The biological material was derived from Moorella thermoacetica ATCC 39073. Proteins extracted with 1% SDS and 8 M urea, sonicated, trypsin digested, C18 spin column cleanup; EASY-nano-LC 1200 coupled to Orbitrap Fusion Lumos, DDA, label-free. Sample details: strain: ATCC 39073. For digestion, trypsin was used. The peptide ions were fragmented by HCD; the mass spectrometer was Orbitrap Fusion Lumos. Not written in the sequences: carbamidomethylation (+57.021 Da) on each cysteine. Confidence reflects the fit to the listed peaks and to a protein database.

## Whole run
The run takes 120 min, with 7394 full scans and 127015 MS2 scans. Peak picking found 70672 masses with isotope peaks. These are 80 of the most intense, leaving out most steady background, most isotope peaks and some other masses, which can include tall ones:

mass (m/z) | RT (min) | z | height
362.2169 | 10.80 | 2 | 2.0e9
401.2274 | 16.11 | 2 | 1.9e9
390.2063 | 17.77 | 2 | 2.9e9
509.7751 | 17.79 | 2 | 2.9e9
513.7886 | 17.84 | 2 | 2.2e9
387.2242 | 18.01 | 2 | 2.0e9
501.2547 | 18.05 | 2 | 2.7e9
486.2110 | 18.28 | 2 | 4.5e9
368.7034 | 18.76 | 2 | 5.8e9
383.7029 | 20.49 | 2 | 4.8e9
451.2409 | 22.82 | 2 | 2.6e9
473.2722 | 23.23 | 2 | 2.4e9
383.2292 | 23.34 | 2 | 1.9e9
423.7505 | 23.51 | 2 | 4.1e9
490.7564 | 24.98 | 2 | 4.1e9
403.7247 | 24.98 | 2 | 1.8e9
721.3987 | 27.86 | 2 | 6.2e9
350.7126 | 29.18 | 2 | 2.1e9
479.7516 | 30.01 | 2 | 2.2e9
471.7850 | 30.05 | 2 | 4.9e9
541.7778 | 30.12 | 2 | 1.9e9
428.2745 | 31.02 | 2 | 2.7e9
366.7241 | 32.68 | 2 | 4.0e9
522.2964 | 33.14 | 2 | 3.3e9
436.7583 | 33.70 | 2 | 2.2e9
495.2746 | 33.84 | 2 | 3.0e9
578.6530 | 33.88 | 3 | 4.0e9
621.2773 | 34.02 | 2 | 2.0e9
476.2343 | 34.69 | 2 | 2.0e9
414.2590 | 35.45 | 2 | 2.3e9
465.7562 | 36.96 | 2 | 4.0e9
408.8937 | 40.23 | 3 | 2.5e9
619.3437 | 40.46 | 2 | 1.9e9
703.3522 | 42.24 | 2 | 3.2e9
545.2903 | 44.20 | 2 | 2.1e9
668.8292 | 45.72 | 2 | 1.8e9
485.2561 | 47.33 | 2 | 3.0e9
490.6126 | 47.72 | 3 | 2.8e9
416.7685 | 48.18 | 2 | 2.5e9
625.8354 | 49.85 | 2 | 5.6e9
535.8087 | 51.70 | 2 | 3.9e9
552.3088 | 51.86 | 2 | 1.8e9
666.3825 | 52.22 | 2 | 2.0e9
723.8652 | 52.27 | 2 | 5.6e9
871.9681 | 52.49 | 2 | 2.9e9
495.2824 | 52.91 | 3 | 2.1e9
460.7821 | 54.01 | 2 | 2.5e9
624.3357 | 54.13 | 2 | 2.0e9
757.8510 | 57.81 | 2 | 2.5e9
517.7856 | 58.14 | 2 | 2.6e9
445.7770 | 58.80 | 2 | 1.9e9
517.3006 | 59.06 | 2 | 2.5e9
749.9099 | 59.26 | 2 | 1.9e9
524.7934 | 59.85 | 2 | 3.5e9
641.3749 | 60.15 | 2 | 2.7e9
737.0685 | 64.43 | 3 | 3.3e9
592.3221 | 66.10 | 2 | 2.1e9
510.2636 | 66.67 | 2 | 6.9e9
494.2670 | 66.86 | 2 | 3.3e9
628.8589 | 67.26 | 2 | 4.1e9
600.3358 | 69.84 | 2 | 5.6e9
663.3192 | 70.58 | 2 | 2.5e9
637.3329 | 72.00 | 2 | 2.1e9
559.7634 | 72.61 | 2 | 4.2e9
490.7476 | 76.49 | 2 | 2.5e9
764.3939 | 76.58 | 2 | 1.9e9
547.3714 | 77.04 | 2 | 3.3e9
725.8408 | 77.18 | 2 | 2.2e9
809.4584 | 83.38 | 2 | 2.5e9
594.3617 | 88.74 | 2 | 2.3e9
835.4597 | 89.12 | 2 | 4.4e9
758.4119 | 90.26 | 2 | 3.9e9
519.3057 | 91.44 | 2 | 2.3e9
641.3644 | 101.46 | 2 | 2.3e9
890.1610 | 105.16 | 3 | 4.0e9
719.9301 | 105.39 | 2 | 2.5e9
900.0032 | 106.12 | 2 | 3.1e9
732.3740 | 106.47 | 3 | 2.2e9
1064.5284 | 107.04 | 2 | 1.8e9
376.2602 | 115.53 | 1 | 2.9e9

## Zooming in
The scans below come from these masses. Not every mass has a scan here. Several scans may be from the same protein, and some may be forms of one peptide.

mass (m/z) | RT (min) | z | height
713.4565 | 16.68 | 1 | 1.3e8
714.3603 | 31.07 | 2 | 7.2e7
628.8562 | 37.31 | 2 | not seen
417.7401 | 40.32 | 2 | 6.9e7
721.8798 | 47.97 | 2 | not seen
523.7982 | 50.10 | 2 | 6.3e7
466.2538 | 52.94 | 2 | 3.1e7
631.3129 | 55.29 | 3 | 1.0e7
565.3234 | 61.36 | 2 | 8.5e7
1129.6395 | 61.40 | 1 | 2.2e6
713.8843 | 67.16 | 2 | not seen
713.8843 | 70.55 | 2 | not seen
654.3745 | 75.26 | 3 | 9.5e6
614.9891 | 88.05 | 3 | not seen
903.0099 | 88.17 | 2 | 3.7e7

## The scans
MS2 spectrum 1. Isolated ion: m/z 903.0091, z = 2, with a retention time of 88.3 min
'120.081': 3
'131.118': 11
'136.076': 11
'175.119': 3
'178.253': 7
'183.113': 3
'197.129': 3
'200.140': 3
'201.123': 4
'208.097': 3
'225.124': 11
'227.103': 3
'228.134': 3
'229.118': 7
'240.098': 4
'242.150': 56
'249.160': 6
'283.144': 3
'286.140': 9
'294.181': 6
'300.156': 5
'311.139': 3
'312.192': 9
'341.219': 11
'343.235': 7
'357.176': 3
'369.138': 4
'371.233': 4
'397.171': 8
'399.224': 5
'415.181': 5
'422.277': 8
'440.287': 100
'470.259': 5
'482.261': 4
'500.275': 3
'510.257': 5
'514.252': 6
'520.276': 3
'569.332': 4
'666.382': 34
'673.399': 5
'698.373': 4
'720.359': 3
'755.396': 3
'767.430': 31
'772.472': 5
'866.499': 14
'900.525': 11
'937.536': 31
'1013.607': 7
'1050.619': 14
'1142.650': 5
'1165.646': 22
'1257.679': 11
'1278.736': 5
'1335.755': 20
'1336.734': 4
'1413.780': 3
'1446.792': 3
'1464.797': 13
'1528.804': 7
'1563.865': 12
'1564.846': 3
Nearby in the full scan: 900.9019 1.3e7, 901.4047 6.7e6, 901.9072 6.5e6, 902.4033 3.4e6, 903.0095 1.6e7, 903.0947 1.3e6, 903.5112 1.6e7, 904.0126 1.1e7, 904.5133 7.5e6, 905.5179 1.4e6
Peak annotations: y3 +PVK at 343.24, y4 +P at 440.29, y5 +E at 569.33, y6 +P at 666.38, y7 +T at 767.43, y8 +V at 866.50, y9 +A at 937.54, y10 +I at 1050.62, y11 +D at 1165.65, y12 +L at 1278.74, y13 +G at 1335.76, y14 +E at 1464.80, y15 +V at 1563.87, b2 +LQ at 242.15, b3 +V at 341.22, b4 +E at 470.26, b7 +GLD at 755.40, y4-H2O at 422.28, y14-H2O at 1446.79, b2-NH3 at 225.12, b5-NH3 at 510.26, int. VT-H2O at 183.11, int. PV at 197.13, int. QV-CO at 200.14, int. VT at 201.12, int. PE at 227.10, int. QV at 228.13, int. VE at 229.12, int. VEG at 286.14, int. PPV at 294.18, int. EGL at 300.16, int. QVE at 357.18, int. VEGL at 399.22, int. EGLD at 415.18, int. PEPPV at 520.28
Ranked matches:
- LQVEGLDIAVTPEPPVK, probability 99%
Source protein: Ferredoxin (Moth_2112, Q2RGN5)

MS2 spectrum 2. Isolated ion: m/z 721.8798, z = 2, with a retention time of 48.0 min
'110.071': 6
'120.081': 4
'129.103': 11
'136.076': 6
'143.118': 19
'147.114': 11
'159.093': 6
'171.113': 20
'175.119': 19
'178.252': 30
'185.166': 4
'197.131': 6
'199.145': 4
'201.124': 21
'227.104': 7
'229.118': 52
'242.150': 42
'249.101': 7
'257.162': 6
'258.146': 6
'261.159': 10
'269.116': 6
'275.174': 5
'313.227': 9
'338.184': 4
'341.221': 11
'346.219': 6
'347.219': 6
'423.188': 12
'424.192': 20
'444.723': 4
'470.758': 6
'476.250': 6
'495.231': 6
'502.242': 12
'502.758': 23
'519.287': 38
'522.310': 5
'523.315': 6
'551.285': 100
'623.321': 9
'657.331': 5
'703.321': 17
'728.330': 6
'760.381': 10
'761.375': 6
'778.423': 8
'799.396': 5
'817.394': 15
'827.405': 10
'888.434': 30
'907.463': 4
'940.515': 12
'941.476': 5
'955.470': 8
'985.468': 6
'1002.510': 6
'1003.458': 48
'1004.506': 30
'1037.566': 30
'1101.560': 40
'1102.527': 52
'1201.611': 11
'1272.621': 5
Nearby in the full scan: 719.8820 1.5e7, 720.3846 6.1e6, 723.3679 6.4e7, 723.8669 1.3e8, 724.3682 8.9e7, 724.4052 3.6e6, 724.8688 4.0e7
Peak annotations: y1 +K at 147.11, y2 +Q at 275.17, y7 at 778.42, y8 +E at 907.46, y9 +P at 1004.51, y9^2 at 502.76, y10 +P at 1101.56, y10^2 at 551.29, b2 +VE at 229.12, y1-H2O at 129.10, y2-H2O at 257.16, y2-NH3 at 258.15, y7-NH3 at 761.38, y9-CH4SO at 940.52, y9-CH4SO^2 at 470.76, y10-CH4SO at 1037.57, y10-CH4SO^2 at 519.29, a2 at 201.12
Ranked matches:
- VEIPPESM(ox)LGVQK, probability 99%
Source protein: Ferredoxin (Moth_2112, Q2RGN5)

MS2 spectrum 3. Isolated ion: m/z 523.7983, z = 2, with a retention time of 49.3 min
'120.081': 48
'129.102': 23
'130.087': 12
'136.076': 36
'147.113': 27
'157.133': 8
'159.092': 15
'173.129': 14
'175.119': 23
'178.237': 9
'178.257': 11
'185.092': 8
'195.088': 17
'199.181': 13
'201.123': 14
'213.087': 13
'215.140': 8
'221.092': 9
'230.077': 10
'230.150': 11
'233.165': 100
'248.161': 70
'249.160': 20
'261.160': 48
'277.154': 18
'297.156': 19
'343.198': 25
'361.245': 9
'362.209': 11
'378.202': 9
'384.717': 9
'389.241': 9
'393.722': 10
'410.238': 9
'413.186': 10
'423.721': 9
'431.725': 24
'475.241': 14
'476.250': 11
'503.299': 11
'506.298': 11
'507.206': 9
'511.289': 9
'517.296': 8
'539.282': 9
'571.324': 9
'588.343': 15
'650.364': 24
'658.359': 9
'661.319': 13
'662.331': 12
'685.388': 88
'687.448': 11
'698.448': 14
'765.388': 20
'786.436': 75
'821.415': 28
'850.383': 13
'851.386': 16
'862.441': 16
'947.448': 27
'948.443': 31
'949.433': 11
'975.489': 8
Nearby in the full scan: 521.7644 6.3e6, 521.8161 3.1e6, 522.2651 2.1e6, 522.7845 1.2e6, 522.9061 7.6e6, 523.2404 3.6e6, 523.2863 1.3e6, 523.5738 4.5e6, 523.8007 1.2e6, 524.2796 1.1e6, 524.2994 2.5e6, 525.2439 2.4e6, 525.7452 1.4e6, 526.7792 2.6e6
Peak annotations: y1 +K at 147.11, y3 +LE at 389.24, y4 +Q at 517.30, y6 +PA at 685.39, y6^2 at 343.20, y7 +T at 786.44, y7^2 at 393.72, b2 +FL at 261.16, b3 +T at 362.21, b6 +PAQ at 658.36, y1-H2O at 129.10, y1-NH3 at 130.09, y7-H2O^2 at 384.72, a2 at 233.17, int. PAQ at 297.16, int. PAQL at 410.24, int. PAQLE at 539.28, F immonium at 120.08
Ranked matches:
- FLTPAQLEK, probability 99%
Source protein: Ferredoxin (Moth_2112, Q2RGN5)

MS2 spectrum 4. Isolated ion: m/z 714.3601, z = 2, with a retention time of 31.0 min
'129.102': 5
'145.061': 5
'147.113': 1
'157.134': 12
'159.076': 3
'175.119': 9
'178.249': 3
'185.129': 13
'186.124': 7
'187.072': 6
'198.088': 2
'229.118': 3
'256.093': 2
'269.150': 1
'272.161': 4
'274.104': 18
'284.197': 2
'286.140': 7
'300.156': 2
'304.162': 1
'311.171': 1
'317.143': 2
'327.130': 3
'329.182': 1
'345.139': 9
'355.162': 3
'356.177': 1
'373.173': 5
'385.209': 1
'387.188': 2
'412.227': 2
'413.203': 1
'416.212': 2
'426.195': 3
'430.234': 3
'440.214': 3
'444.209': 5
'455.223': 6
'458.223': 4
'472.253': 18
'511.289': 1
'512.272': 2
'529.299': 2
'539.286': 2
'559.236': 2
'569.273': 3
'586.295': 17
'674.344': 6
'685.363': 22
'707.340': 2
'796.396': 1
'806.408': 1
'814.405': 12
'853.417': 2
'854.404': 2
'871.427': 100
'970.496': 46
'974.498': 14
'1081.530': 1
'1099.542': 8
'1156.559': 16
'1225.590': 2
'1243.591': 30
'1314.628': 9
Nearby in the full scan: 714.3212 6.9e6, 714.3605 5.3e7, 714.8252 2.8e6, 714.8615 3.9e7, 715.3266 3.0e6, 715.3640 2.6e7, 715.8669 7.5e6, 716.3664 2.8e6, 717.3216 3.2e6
Peak annotations: y1 +R at 175.12, y2 +E at 304.16, y4 +PA at 472.25, y5 +N at 586.30, y6 +V at 685.36, y7 +E at 814.41, y8 +G at 871.43, y9 +V at 970.50, y10 +E at 1099.54, y11 +G at 1156.56, y12 +S at 1243.59, y13 +A at 1314.63, b2 +IA at 185.13, b3 +S at 272.16, b4 +G at 329.18, b5 +E at 458.22, y4-NH3 at 455.22, y5-NH3 at 569.27, y7-H2O at 796.40, y8-H2O at 853.42, y8-NH3 at 854.40, y10-H2O at 1081.53, y12-H2O at 1225.59, b4-H2O at 311.17, b5-H2O at 440.21, b6-H2O at 539.29, a2 at 157.13, int. SG at 145.06, int. AS at 159.08, int. GE at 187.07, int. EV at 229.12, int. SGE-H2O at 256.09, int. SGE at 274.10, int. GEV at 286.14, int. ASGE at 345.14, int. SGEV at 373.17, int. VGEV at 385.21
Ranked matches:
- IASGEVGEVNPAER, probability 99%
Source protein: Ferredoxin (Moth_2112, Q2RGN5)

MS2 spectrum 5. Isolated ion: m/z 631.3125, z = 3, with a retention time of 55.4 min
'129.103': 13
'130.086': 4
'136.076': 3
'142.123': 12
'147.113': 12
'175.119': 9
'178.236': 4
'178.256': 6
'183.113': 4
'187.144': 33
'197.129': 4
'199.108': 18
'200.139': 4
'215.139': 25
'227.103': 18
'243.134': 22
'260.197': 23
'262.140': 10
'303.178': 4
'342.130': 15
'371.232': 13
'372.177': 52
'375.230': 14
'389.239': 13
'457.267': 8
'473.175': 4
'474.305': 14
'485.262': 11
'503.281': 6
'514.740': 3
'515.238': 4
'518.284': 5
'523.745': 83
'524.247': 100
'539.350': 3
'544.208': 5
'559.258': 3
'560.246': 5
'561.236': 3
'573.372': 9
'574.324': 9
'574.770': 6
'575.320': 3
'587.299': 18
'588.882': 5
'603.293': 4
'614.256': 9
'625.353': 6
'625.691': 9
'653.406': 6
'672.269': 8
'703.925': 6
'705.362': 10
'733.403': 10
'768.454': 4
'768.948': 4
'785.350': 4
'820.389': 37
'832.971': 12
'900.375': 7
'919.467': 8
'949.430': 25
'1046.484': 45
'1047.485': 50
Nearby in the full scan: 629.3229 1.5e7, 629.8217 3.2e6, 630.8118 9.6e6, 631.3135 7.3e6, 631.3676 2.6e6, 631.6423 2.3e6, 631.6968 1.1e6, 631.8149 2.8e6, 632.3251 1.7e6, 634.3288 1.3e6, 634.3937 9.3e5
Peak annotations: y1 +R at 175.12, y4 +VTV at 474.31, y5 +V at 573.37, y6 +C at 733.40, y8 +GE at 919.47, b6^2 at 372.18, b4-NH3 at 524.25, b4-H2O^2 at 262.14
Ranked matches:
- EWKPMATEGECVVTVR, probability 90%
Source protein: Ferredoxin (Moth_2112, Q2RGN5)
Apparently also in the isolation window: ITPEDMAQLDK, 2+, precursor 630.81. Ions: y1 at 147.11, b2 at 215.14, y4 at 503.28, y6 at 705.36, y7 at 820.39, y8 at 949.43, y9 at 1046.48

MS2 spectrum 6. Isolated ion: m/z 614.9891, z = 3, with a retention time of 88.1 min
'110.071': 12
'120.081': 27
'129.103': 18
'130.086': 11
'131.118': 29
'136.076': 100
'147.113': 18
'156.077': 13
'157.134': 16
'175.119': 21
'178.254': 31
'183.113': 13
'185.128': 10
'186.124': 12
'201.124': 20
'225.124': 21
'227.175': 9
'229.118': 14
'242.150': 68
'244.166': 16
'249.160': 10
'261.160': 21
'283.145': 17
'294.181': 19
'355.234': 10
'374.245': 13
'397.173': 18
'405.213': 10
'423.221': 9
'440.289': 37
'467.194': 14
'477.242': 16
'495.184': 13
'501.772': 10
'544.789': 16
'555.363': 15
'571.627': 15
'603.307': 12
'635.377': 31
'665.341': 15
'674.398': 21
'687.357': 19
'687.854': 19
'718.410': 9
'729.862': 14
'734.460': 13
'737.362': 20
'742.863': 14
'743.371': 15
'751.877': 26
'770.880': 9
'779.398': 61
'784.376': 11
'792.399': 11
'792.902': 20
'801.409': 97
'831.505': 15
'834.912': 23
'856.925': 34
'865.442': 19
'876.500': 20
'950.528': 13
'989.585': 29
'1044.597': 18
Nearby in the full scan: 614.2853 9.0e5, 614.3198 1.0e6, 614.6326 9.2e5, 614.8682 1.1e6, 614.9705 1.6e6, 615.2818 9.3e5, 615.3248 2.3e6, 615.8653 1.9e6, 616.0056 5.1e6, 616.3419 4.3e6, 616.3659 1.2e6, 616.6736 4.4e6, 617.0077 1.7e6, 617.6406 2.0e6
Peak annotations: y1 +K at 147.11, y4 +PPV at 440.29, y13^2 at 687.36, y14^2 +E at 751.88, y15^2 +V at 801.41, y16^2 +Q at 865.44, b2 +LQ at 242.15, y1-H2O at 129.10, y1-NH3 at 130.09, y14-H2O^2 at 742.86, y14-NH3^2 at 743.37, y15-H2O^2 at 792.40, y15-NH3^2 at 792.90, y16-NH3^2 at 856.93, b2-NH3 at 225.12, int. PPV at 294.18, y13^2 isotope at 687.85
Ranked matches:
- LQVEGLDIAVTPEPPVK with a calcium ion in place of two protons (+37.947 Da); the site is not settled, probability 40%
- anything else, probability 60%
Source protein: Ferredoxin (Moth_2112, Q2RGN5), if the peptide is right

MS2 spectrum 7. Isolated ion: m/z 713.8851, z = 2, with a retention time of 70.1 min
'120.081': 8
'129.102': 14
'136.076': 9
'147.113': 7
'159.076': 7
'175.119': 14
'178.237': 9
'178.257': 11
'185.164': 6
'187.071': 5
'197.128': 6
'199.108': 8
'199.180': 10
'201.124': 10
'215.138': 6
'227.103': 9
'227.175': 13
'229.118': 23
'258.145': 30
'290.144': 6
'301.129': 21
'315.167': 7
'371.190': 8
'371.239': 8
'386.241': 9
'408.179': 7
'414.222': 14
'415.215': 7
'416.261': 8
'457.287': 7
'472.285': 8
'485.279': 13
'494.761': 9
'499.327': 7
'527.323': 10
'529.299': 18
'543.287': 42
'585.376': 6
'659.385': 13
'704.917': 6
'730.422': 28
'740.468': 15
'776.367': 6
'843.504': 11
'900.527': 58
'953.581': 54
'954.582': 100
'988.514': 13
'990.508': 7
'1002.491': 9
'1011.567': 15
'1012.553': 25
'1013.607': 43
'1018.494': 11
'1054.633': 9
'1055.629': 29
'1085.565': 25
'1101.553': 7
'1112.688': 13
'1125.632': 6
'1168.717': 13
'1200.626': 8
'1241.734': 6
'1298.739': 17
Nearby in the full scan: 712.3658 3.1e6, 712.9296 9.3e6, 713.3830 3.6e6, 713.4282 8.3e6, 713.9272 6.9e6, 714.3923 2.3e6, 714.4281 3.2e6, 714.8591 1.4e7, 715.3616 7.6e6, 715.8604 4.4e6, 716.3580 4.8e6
Relative to scan 2, this peptide measures about 15.99 Da lighter. The peaks in common include scan 2's b2 and y1. Shifted by that mass, divided by the ion's charge: scan 2's y9 to 988.51, y9^2 to 494.76, y10 to 1085.57, y10^2 to 543.29.
Peak annotations: y1 +K at 147.11, y9 at 988.51, y9^2 at 494.76, y10 +P at 1085.57, y10^2 at 543.29, b2 +VE at 229.12, y1-H2O at 129.10, y2-NH3 at 258.15, y5-NH3 at 527.32, a2 at 201.12
Ranked matches:
- VEIPPESMLGVQK, probability 90%
Source protein: Ferredoxin (Moth_2112, Q2RGN5)
Apparently also in the isolation window: TGVLTPTAVLTPVR, 2+, precursor 712.93. Ions: b2 at 159.08, y1 at 175.12, y3 at 371.24, y4 at 472.29, y5 at 585.38, y9 at 953.58, y10 at 1054.63

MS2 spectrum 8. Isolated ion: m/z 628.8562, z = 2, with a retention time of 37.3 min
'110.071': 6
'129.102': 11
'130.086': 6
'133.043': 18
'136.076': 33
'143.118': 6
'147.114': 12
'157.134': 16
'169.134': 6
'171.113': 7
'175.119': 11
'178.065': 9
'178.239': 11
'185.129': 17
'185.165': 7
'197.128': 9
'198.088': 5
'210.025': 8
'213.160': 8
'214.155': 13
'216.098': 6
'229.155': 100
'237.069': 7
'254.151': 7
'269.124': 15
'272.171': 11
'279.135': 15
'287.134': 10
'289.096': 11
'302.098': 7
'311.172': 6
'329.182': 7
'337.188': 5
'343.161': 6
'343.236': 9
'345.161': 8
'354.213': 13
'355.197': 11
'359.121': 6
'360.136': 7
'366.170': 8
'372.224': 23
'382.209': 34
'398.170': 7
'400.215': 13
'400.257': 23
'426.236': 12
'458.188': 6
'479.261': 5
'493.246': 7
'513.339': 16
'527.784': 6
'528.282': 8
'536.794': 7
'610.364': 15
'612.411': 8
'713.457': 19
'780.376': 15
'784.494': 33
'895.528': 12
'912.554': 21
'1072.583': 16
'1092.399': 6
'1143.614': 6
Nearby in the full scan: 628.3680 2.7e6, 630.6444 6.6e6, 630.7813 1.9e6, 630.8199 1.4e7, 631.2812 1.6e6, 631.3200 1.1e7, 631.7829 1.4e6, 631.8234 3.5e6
Peak annotations: y1 +K at 147.11, y3 +PV at 343.24, y4 +G at 400.26, y5 +I at 513.34, y6 +V at 612.41, y7 +T at 713.46, y8 +A at 784.49, y9 +Q at 912.55, y10 +C at 1072.58, y10^2 at 536.79, y11 +A at 1143.61, b2 +LA at 185.13, b3 +C at 345.16, y1-H2O at 129.10, y1-NH3 at 130.09, y2-NH3 at 229.16, y9-NH3 at 895.53, y10-H2O^2 at 527.78, y10-NH3^2 at 528.28, a2 at 157.13, int. IG-CO at 143.12, int. PV-CO at 169.13, int. IG at 171.11, int. VI-CO at 185.17, int. PV at 197.13, int. VI at 213.16, int. GPV at 254.15, int. CQ at 289.10, int. ACQ at 360.14, C(cam) immonium at 133.04
Ranked matches:
- LACQATVIGPVK, probability 99%
Source protein: Ferredoxin (Moth_2112, Q2RGN5)

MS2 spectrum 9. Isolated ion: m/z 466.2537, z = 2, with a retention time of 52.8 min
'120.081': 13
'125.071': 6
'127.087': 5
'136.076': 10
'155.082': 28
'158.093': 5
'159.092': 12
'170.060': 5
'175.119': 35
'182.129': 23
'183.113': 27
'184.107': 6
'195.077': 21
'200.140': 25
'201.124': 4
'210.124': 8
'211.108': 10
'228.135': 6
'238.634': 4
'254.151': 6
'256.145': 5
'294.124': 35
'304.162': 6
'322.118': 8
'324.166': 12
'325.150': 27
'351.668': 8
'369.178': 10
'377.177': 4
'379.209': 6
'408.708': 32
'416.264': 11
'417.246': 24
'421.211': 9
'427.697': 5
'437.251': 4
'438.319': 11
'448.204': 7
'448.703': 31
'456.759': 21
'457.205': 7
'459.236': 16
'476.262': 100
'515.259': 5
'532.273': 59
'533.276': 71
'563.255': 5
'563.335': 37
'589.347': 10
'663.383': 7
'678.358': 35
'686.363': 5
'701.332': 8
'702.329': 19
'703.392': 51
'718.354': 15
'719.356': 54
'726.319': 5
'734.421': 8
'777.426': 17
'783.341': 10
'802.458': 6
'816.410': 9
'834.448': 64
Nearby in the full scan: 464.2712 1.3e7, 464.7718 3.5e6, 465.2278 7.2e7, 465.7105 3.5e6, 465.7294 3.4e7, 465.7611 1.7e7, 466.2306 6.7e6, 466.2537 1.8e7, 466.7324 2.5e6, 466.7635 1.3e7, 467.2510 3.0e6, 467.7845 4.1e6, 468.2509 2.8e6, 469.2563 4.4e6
Peak annotations: y1 +R at 175.12, y4 +GLA at 416.26, y5 +F at 563.34, y6 +D at 678.36, y7 +V at 777.43, y8 +G at 834.45, b2 +PG at 155.08, b3 +V at 254.15, b4 +D at 369.18, y1-NH3 at 158.09, a2 at 127.09, F immonium at 120.08
Ranked matches:
- PGVDFGLAR, probability 99%
Source protein: Ferredoxin (Moth_2112, Q2RGN5)

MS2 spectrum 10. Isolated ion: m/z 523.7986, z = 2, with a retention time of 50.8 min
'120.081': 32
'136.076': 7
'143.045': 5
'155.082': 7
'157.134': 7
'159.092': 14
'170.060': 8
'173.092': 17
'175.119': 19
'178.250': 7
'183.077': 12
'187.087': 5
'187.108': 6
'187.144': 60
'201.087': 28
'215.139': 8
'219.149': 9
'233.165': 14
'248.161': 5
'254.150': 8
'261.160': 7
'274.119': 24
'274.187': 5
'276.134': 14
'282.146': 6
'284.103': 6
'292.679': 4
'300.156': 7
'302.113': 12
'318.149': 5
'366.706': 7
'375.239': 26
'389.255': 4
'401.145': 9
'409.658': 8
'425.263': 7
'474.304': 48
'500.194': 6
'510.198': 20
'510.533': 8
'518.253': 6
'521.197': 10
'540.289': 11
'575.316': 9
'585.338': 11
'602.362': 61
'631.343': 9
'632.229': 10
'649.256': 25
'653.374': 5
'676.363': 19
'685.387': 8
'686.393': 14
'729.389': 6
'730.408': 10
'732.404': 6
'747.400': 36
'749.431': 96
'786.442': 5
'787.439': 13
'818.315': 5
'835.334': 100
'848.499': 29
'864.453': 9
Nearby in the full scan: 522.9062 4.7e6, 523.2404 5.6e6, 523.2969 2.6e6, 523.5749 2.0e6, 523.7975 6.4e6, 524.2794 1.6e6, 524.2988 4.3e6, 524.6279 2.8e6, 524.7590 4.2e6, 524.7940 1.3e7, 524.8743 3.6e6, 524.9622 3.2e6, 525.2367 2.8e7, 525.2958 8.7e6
Same precursor as scan 3. Shared peaks include that scan's b2, y6 and y7.
Peak annotations: y6 at 685.39, y7 +T at 786.44, b2 +FL at 261.16, a2 at 233.17, F immonium at 120.08
Ranked matches:
- FLTPAQLEK, probability 90%
Source protein: Ferredoxin (Moth_2112, Q2RGN5)
Apparently also in the isolation window: EAVFQVTVR, 2+, precursor 524.79. Ions: y1 at 175.12, b2 at 201.09, y2 at 274.19, b3 at 300.16, y4 at 474.30, y5 at 602.36, y6 at 749.43, y7 at 848.50

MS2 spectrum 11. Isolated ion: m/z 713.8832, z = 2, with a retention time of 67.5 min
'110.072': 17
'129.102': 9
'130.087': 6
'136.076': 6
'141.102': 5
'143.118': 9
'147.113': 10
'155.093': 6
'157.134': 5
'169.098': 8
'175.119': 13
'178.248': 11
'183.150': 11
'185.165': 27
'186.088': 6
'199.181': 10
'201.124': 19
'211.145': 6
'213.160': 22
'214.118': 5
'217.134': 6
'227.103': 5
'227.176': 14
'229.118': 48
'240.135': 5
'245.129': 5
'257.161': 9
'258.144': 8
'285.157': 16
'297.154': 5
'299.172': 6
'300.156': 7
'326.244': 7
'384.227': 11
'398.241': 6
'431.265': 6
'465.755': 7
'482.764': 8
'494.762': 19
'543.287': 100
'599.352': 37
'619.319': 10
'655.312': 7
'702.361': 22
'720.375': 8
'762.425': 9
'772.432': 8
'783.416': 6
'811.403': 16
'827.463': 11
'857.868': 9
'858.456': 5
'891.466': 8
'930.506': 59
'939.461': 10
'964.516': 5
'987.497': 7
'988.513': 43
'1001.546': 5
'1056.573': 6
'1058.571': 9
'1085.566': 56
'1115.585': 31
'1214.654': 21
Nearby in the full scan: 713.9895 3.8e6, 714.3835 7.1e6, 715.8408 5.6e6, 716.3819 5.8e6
Same precursor as scan 7, but 3 min earlier. Recurring here: that scan's b2, y1, y9, y9^2, y10 and y10^2.
Peak annotations: y1 +K at 147.11, y4 +GVQ at 431.27, y7 +SML at 762.43, y8 +E at 891.47, y9 +P at 988.51, y9^2 at 494.76, y10 +P at 1085.57, y10^2 at 543.29, b2 +VE at 229.12, y1-H2O at 129.10, y1-NH3 at 130.09, y2-H2O at 257.16, y2-NH3 at 258.14, a2 at 201.12, int. GVQ at 285.16, int. LGVQ at 398.24, int. PPESML at 655.31
Ranked matches:
- VEIPPESMLGVQK, probability 99%
Source protein: Ferredoxin (Moth_2112, Q2RGN5)
Apparently also in the isolation window: VIVGGAPITPEFAR, 2+, precursor 713.91. Ions: y1 at 175.12, b2 at 213.16, y5 at 619.32, y8 at 930.51, y9 at 1001.55, y10 at 1058.57, y11 at 1115.59, y12 at 1214.65

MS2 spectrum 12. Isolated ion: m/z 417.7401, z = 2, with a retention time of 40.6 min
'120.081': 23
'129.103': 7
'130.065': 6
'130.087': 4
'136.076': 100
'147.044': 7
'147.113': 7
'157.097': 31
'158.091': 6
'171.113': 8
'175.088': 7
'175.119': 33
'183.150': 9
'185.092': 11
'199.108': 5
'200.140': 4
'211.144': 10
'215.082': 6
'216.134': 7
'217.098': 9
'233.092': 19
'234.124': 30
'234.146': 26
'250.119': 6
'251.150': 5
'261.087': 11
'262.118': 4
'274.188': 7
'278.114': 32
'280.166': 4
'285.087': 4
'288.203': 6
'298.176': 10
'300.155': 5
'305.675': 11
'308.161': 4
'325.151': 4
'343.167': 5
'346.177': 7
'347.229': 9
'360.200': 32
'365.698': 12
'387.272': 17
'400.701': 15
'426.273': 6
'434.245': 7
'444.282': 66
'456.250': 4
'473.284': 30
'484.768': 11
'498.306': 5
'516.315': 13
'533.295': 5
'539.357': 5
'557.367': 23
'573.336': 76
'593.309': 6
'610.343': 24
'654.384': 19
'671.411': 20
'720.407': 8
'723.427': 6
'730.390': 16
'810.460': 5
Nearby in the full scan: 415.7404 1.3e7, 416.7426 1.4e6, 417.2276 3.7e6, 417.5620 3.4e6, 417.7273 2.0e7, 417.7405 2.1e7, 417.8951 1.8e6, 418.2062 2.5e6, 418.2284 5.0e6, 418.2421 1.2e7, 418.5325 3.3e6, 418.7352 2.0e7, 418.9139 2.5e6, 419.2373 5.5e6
Peak annotations: y1 +K at 147.11, y2 +S at 234.15, y3 +L at 347.23, y4 +P at 444.28, y5 +L at 557.37, y6 +N at 671.41, b2 +YN at 278.11, y1-H2O at 129.10, y1-NH3 at 130.09, y2-H2O at 216.13, y4-H2O at 426.27, y5-H2O at 539.36, y6-NH3 at 654.38, b2-NH3 at 261.09, a2 at 250.12, int. PLS-H2O at 280.17, int. PLS at 298.18, Y immonium at 136.08
Ranked matches:
- YNLPLSK, probability 99%
Source protein: Ferredoxin (Moth_2112, Q2RGN5)
Apparently also in the isolation window: NFGELVR, 2+, precursor 417.73. Ions: y1 at 175.12, b2 at 262.12, y2 at 274.19, y3 at 387.27, y4 at 516.32, y5 at 573.34, y6 at 720.41

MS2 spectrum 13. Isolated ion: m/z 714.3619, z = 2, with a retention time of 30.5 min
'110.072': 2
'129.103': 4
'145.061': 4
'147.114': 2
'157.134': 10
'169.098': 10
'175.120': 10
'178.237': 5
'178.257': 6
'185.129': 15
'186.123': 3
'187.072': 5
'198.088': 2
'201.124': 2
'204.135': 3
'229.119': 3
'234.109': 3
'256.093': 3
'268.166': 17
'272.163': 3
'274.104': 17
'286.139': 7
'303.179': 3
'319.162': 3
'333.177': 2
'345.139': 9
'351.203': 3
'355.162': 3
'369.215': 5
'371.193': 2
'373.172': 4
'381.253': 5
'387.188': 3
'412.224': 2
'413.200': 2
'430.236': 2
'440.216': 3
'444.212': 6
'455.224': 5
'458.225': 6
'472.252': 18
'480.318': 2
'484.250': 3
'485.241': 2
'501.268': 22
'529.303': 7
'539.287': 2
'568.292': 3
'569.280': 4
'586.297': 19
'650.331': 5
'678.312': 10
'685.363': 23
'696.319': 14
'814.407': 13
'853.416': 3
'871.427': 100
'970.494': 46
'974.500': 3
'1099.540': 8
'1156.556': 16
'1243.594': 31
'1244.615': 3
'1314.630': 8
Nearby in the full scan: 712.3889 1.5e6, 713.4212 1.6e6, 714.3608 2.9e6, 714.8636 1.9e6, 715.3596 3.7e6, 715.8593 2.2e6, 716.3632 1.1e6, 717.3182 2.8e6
The same precursor as scan 4 and at about the same time. Shared peaks include that scan's y6, y7, y8, y9, y10, y11, y12 and y13.
Peak annotations: y1 +R at 175.12, y4 +PAE at 472.25, y5 +N at 586.30, y6 +V at 685.36, y7 +E at 814.41, y8 +G at 871.43, y9 +V at 970.49, y10 +E at 1099.54, y11 +G at 1156.56, y12 +S at 1243.59, y13 +A at 1314.63, b2 +IA at 185.13, b3 +S at 272.16, b5 +GE at 458.23, y4-NH3 at 455.22, y8-H2O at 853.42, b5-H2O at 440.22, b6-H2O at 539.29, a2 at 157.13, int. SG at 145.06, int. PA at 169.10, int. GE at 187.07, int. EV-CO at 201.12, int. EV at 229.12, int. SGE-H2O at 256.09, int. SGE at 274.10, int. GEV at 286.14, int. ASGE at 345.14, int. SGEV at 373.17
Ranked matches:
- IASGEVGEVNPAER, probability 99%
Source protein: Ferredoxin (Moth_2112, Q2RGN5)

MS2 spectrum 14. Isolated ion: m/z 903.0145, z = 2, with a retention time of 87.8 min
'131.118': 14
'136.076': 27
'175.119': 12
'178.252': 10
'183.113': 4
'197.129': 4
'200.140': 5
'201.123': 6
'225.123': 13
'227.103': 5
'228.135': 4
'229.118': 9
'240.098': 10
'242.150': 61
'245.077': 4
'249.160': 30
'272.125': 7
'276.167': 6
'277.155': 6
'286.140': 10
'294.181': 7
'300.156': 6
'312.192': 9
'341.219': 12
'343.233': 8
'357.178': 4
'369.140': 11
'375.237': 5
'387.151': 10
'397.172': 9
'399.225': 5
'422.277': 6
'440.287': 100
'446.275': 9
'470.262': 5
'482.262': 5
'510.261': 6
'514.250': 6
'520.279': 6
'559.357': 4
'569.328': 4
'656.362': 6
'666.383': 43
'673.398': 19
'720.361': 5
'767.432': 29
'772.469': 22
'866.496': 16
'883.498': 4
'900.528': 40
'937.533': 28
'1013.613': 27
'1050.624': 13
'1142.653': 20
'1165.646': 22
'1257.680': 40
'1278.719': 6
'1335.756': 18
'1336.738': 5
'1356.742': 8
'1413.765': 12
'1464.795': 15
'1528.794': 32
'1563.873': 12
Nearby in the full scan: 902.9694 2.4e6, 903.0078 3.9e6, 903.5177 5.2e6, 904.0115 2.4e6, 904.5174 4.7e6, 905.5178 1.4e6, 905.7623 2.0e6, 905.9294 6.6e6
The same precursor as scan 1. Shared peaks include scan 1's y8, y9, y10, y11, y12, y13, y14 and y15.
Peak annotations: y3 +PVK at 343.23, y4 +P at 440.29, y5 +E at 569.33, y6 +P at 666.38, y7 +T at 767.43, y8 +V at 866.50, y9 +A at 937.53, y10 +I at 1050.62, y11 +D at 1165.65, y12 +L at 1278.72, y13 +G at 1335.76, y14 +E at 1464.80, y15 +V at 1563.87, b2 +LQ at 242.15, b3 +V at 341.22, b4 +E at 470.26, y4-H2O at 422.28, b2-NH3 at 225.12, b5-NH3 at 510.26, int. VT-H2O at 183.11, int. PV at 197.13, int. QV-CO at 200.14, int. VT at 201.12, int. PE at 227.10, int. QV at 228.14, int. VE at 229.12, int. VEG at 286.14, int. PPV at 294.18, int. EGL at 300.16, int. QVE at 357.18, int. VEGL at 399.23, int. PEPPV at 520.28
Ranked matches:
- LQVEGLDIAVTPEPPVK, probability 90%
Source protein: Ferredoxin (Moth_2112, Q2RGN5)

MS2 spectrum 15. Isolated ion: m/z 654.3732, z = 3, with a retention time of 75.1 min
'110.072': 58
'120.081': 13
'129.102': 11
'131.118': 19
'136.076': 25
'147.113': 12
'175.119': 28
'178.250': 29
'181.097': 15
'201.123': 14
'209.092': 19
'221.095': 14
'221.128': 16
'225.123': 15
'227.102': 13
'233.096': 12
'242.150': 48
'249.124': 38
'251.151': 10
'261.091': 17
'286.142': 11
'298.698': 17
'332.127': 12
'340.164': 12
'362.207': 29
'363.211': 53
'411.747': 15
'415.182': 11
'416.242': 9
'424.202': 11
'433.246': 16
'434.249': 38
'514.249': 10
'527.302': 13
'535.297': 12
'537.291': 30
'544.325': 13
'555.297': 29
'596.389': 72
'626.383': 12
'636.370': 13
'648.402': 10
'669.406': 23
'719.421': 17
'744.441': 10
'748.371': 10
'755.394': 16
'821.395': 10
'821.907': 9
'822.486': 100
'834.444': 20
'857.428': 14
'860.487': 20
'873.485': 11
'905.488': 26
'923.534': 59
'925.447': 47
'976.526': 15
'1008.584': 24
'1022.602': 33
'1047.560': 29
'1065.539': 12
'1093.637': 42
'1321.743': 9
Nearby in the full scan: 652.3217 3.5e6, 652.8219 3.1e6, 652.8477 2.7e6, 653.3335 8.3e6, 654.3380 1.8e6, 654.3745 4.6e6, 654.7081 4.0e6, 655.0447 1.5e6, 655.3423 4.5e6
Against scan 14, this peptide measures about 156.08 Da heavier. Shared peaks include scan 14's b2. Moved by the same mass: that scan's y7 to 923.53 (y8 here), y8 to 1022.60 (y9 here), y9 to 1093.64 (y10 here), y11 to 1321.74 (y12 here).
Peak annotations: y1 +R at 175.12, y5 at 596.39, y5^2 at 298.70, y7 +PE at 822.49, y7^2 at 411.75, y8 +T at 923.53, y9 +V at 1022.60, y10 +A at 1093.64, y12 +DI at 1321.74, y16^2 at 860.49, b2 +LQ at 242.15, b7 at 755.39, b2-NH3 at 225.12, int. VEG at 286.14, int. EGLD at 415.18
Ranked matches:
- LQVEGLDIAVTPEPPVKR, probability 99%
Source protein: Ferredoxin (Moth_2112, Q2RGN5)

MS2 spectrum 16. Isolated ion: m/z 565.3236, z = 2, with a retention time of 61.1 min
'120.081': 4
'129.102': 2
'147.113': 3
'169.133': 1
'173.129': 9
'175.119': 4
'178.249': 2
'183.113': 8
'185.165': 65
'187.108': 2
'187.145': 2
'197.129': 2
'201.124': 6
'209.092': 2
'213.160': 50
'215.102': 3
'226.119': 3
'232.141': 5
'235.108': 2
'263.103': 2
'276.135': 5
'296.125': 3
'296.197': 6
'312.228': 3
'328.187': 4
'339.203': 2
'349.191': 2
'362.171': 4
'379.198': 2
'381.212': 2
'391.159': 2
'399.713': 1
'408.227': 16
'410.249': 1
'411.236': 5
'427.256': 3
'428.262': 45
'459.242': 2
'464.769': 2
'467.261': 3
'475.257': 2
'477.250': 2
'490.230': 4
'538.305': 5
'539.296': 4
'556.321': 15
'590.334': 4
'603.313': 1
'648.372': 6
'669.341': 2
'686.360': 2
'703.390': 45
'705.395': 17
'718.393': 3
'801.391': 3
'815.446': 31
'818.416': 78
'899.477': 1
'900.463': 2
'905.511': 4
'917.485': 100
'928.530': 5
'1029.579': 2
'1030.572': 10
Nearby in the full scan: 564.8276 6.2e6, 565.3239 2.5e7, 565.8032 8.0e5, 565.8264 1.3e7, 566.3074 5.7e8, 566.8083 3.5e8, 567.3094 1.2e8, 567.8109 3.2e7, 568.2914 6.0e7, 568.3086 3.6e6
Peak annotations: y1 +R at 175.12, y2 +G at 232.14, y4 +PV at 428.26, y5 +Q at 556.32, y6 +F at 703.39, y7 +D at 818.42, y8 +V at 917.49, y8^2 at 459.24, y9 +L at 1030.57, b2 +VL at 213.16, b3 +V at 312.23, b4 +D at 427.26, y4-H2O at 410.25, y4-NH3 at 411.24, y5-NH3 at 539.30, y6-NH3 at 686.36, y7-NH3 at 801.39, y8-H2O at 899.48, y8-NH3 at 900.46, a2 at 185.17, int. PV-CO at 169.13, int. VD-CO at 187.11, int. PV at 197.13, int. VD at 215.10, int. QP at 226.12, int. DF-CO at 235.11, int. DF at 263.10, int. FQ at 276.14, int. LVD at 328.19, int. VDF at 362.17, int. DFQ at 391.16, int. LVDF at 475.26, int. VDFQ at 490.23, F immonium at 120.08
Ranked matches:
- VLVDFQPVGR, probability 99%
Source protein: Ferredoxin (Moth_2112, Q2RGN5)
Apparently also in the isolation window: VTLPQLQAMK, 2+, precursor 564.83. Ions: y1 at 147.11, b2 at 201.12, y3 at 349.19, y4 at 477.25, y5 at 590.33, y6 at 718.39, y7 at 815.45, y8 at 928.53, y9 at 1029.58

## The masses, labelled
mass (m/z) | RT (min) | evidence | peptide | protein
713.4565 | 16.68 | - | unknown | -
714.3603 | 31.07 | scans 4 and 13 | IASGEVGEVNPAER | Ferredoxin (Q2RGN5)
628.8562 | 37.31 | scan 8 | LACQATVIGPVK | Ferredoxin (Q2RGN5)
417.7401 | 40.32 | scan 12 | YNLPLSK | Ferredoxin (Q2RGN5)
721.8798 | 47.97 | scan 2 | VEIPPESM(ox)LGVQK | Ferredoxin (Q2RGN5)
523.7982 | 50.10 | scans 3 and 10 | FLTPAQLEK | Ferredoxin (Q2RGN5)
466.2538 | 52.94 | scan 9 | PGVDFGLAR | Ferredoxin (Q2RGN5)
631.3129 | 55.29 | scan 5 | EWKPMATEGECVVTVR | Ferredoxin (Q2RGN5)
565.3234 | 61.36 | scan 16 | VLVDFQPVGR | Ferredoxin (Q2RGN5)
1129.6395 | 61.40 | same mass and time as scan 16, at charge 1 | VLVDFQPVGR | Ferredoxin (Q2RGN5)
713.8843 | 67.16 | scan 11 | VEIPPESMLGVQK | Ferredoxin (Q2RGN5)
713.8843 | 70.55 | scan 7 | VEIPPESMLGVQK | Ferredoxin (Q2RGN5)
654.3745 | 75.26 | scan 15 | LQVEGLDIAVTPEPPVKR | Ferredoxin (Q2RGN5)
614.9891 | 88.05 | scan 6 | LQVEGLDIAVTPEPPVK + a calcium ion in place of two protons (+37.947 Da) (site open) (only a guess) | Ferredoxin (Q2RGN5), if the peptide is right
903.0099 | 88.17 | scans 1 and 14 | LQVEGLDIAVTPEPPVK | Ferredoxin (Q2RGN5)

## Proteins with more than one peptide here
- Scans 1, 2, 3, 4, 5, 7, 8, 9, 10, 11, 12, 13, 14, 15 and 16: 10 peptides of Ferredoxin (Moth_2112, Q2RGN5). These scans cover residues 4-13, 56-69, 71-79, 83-132 and 158-182 of its 612 residues. Scan 6 may belong here too.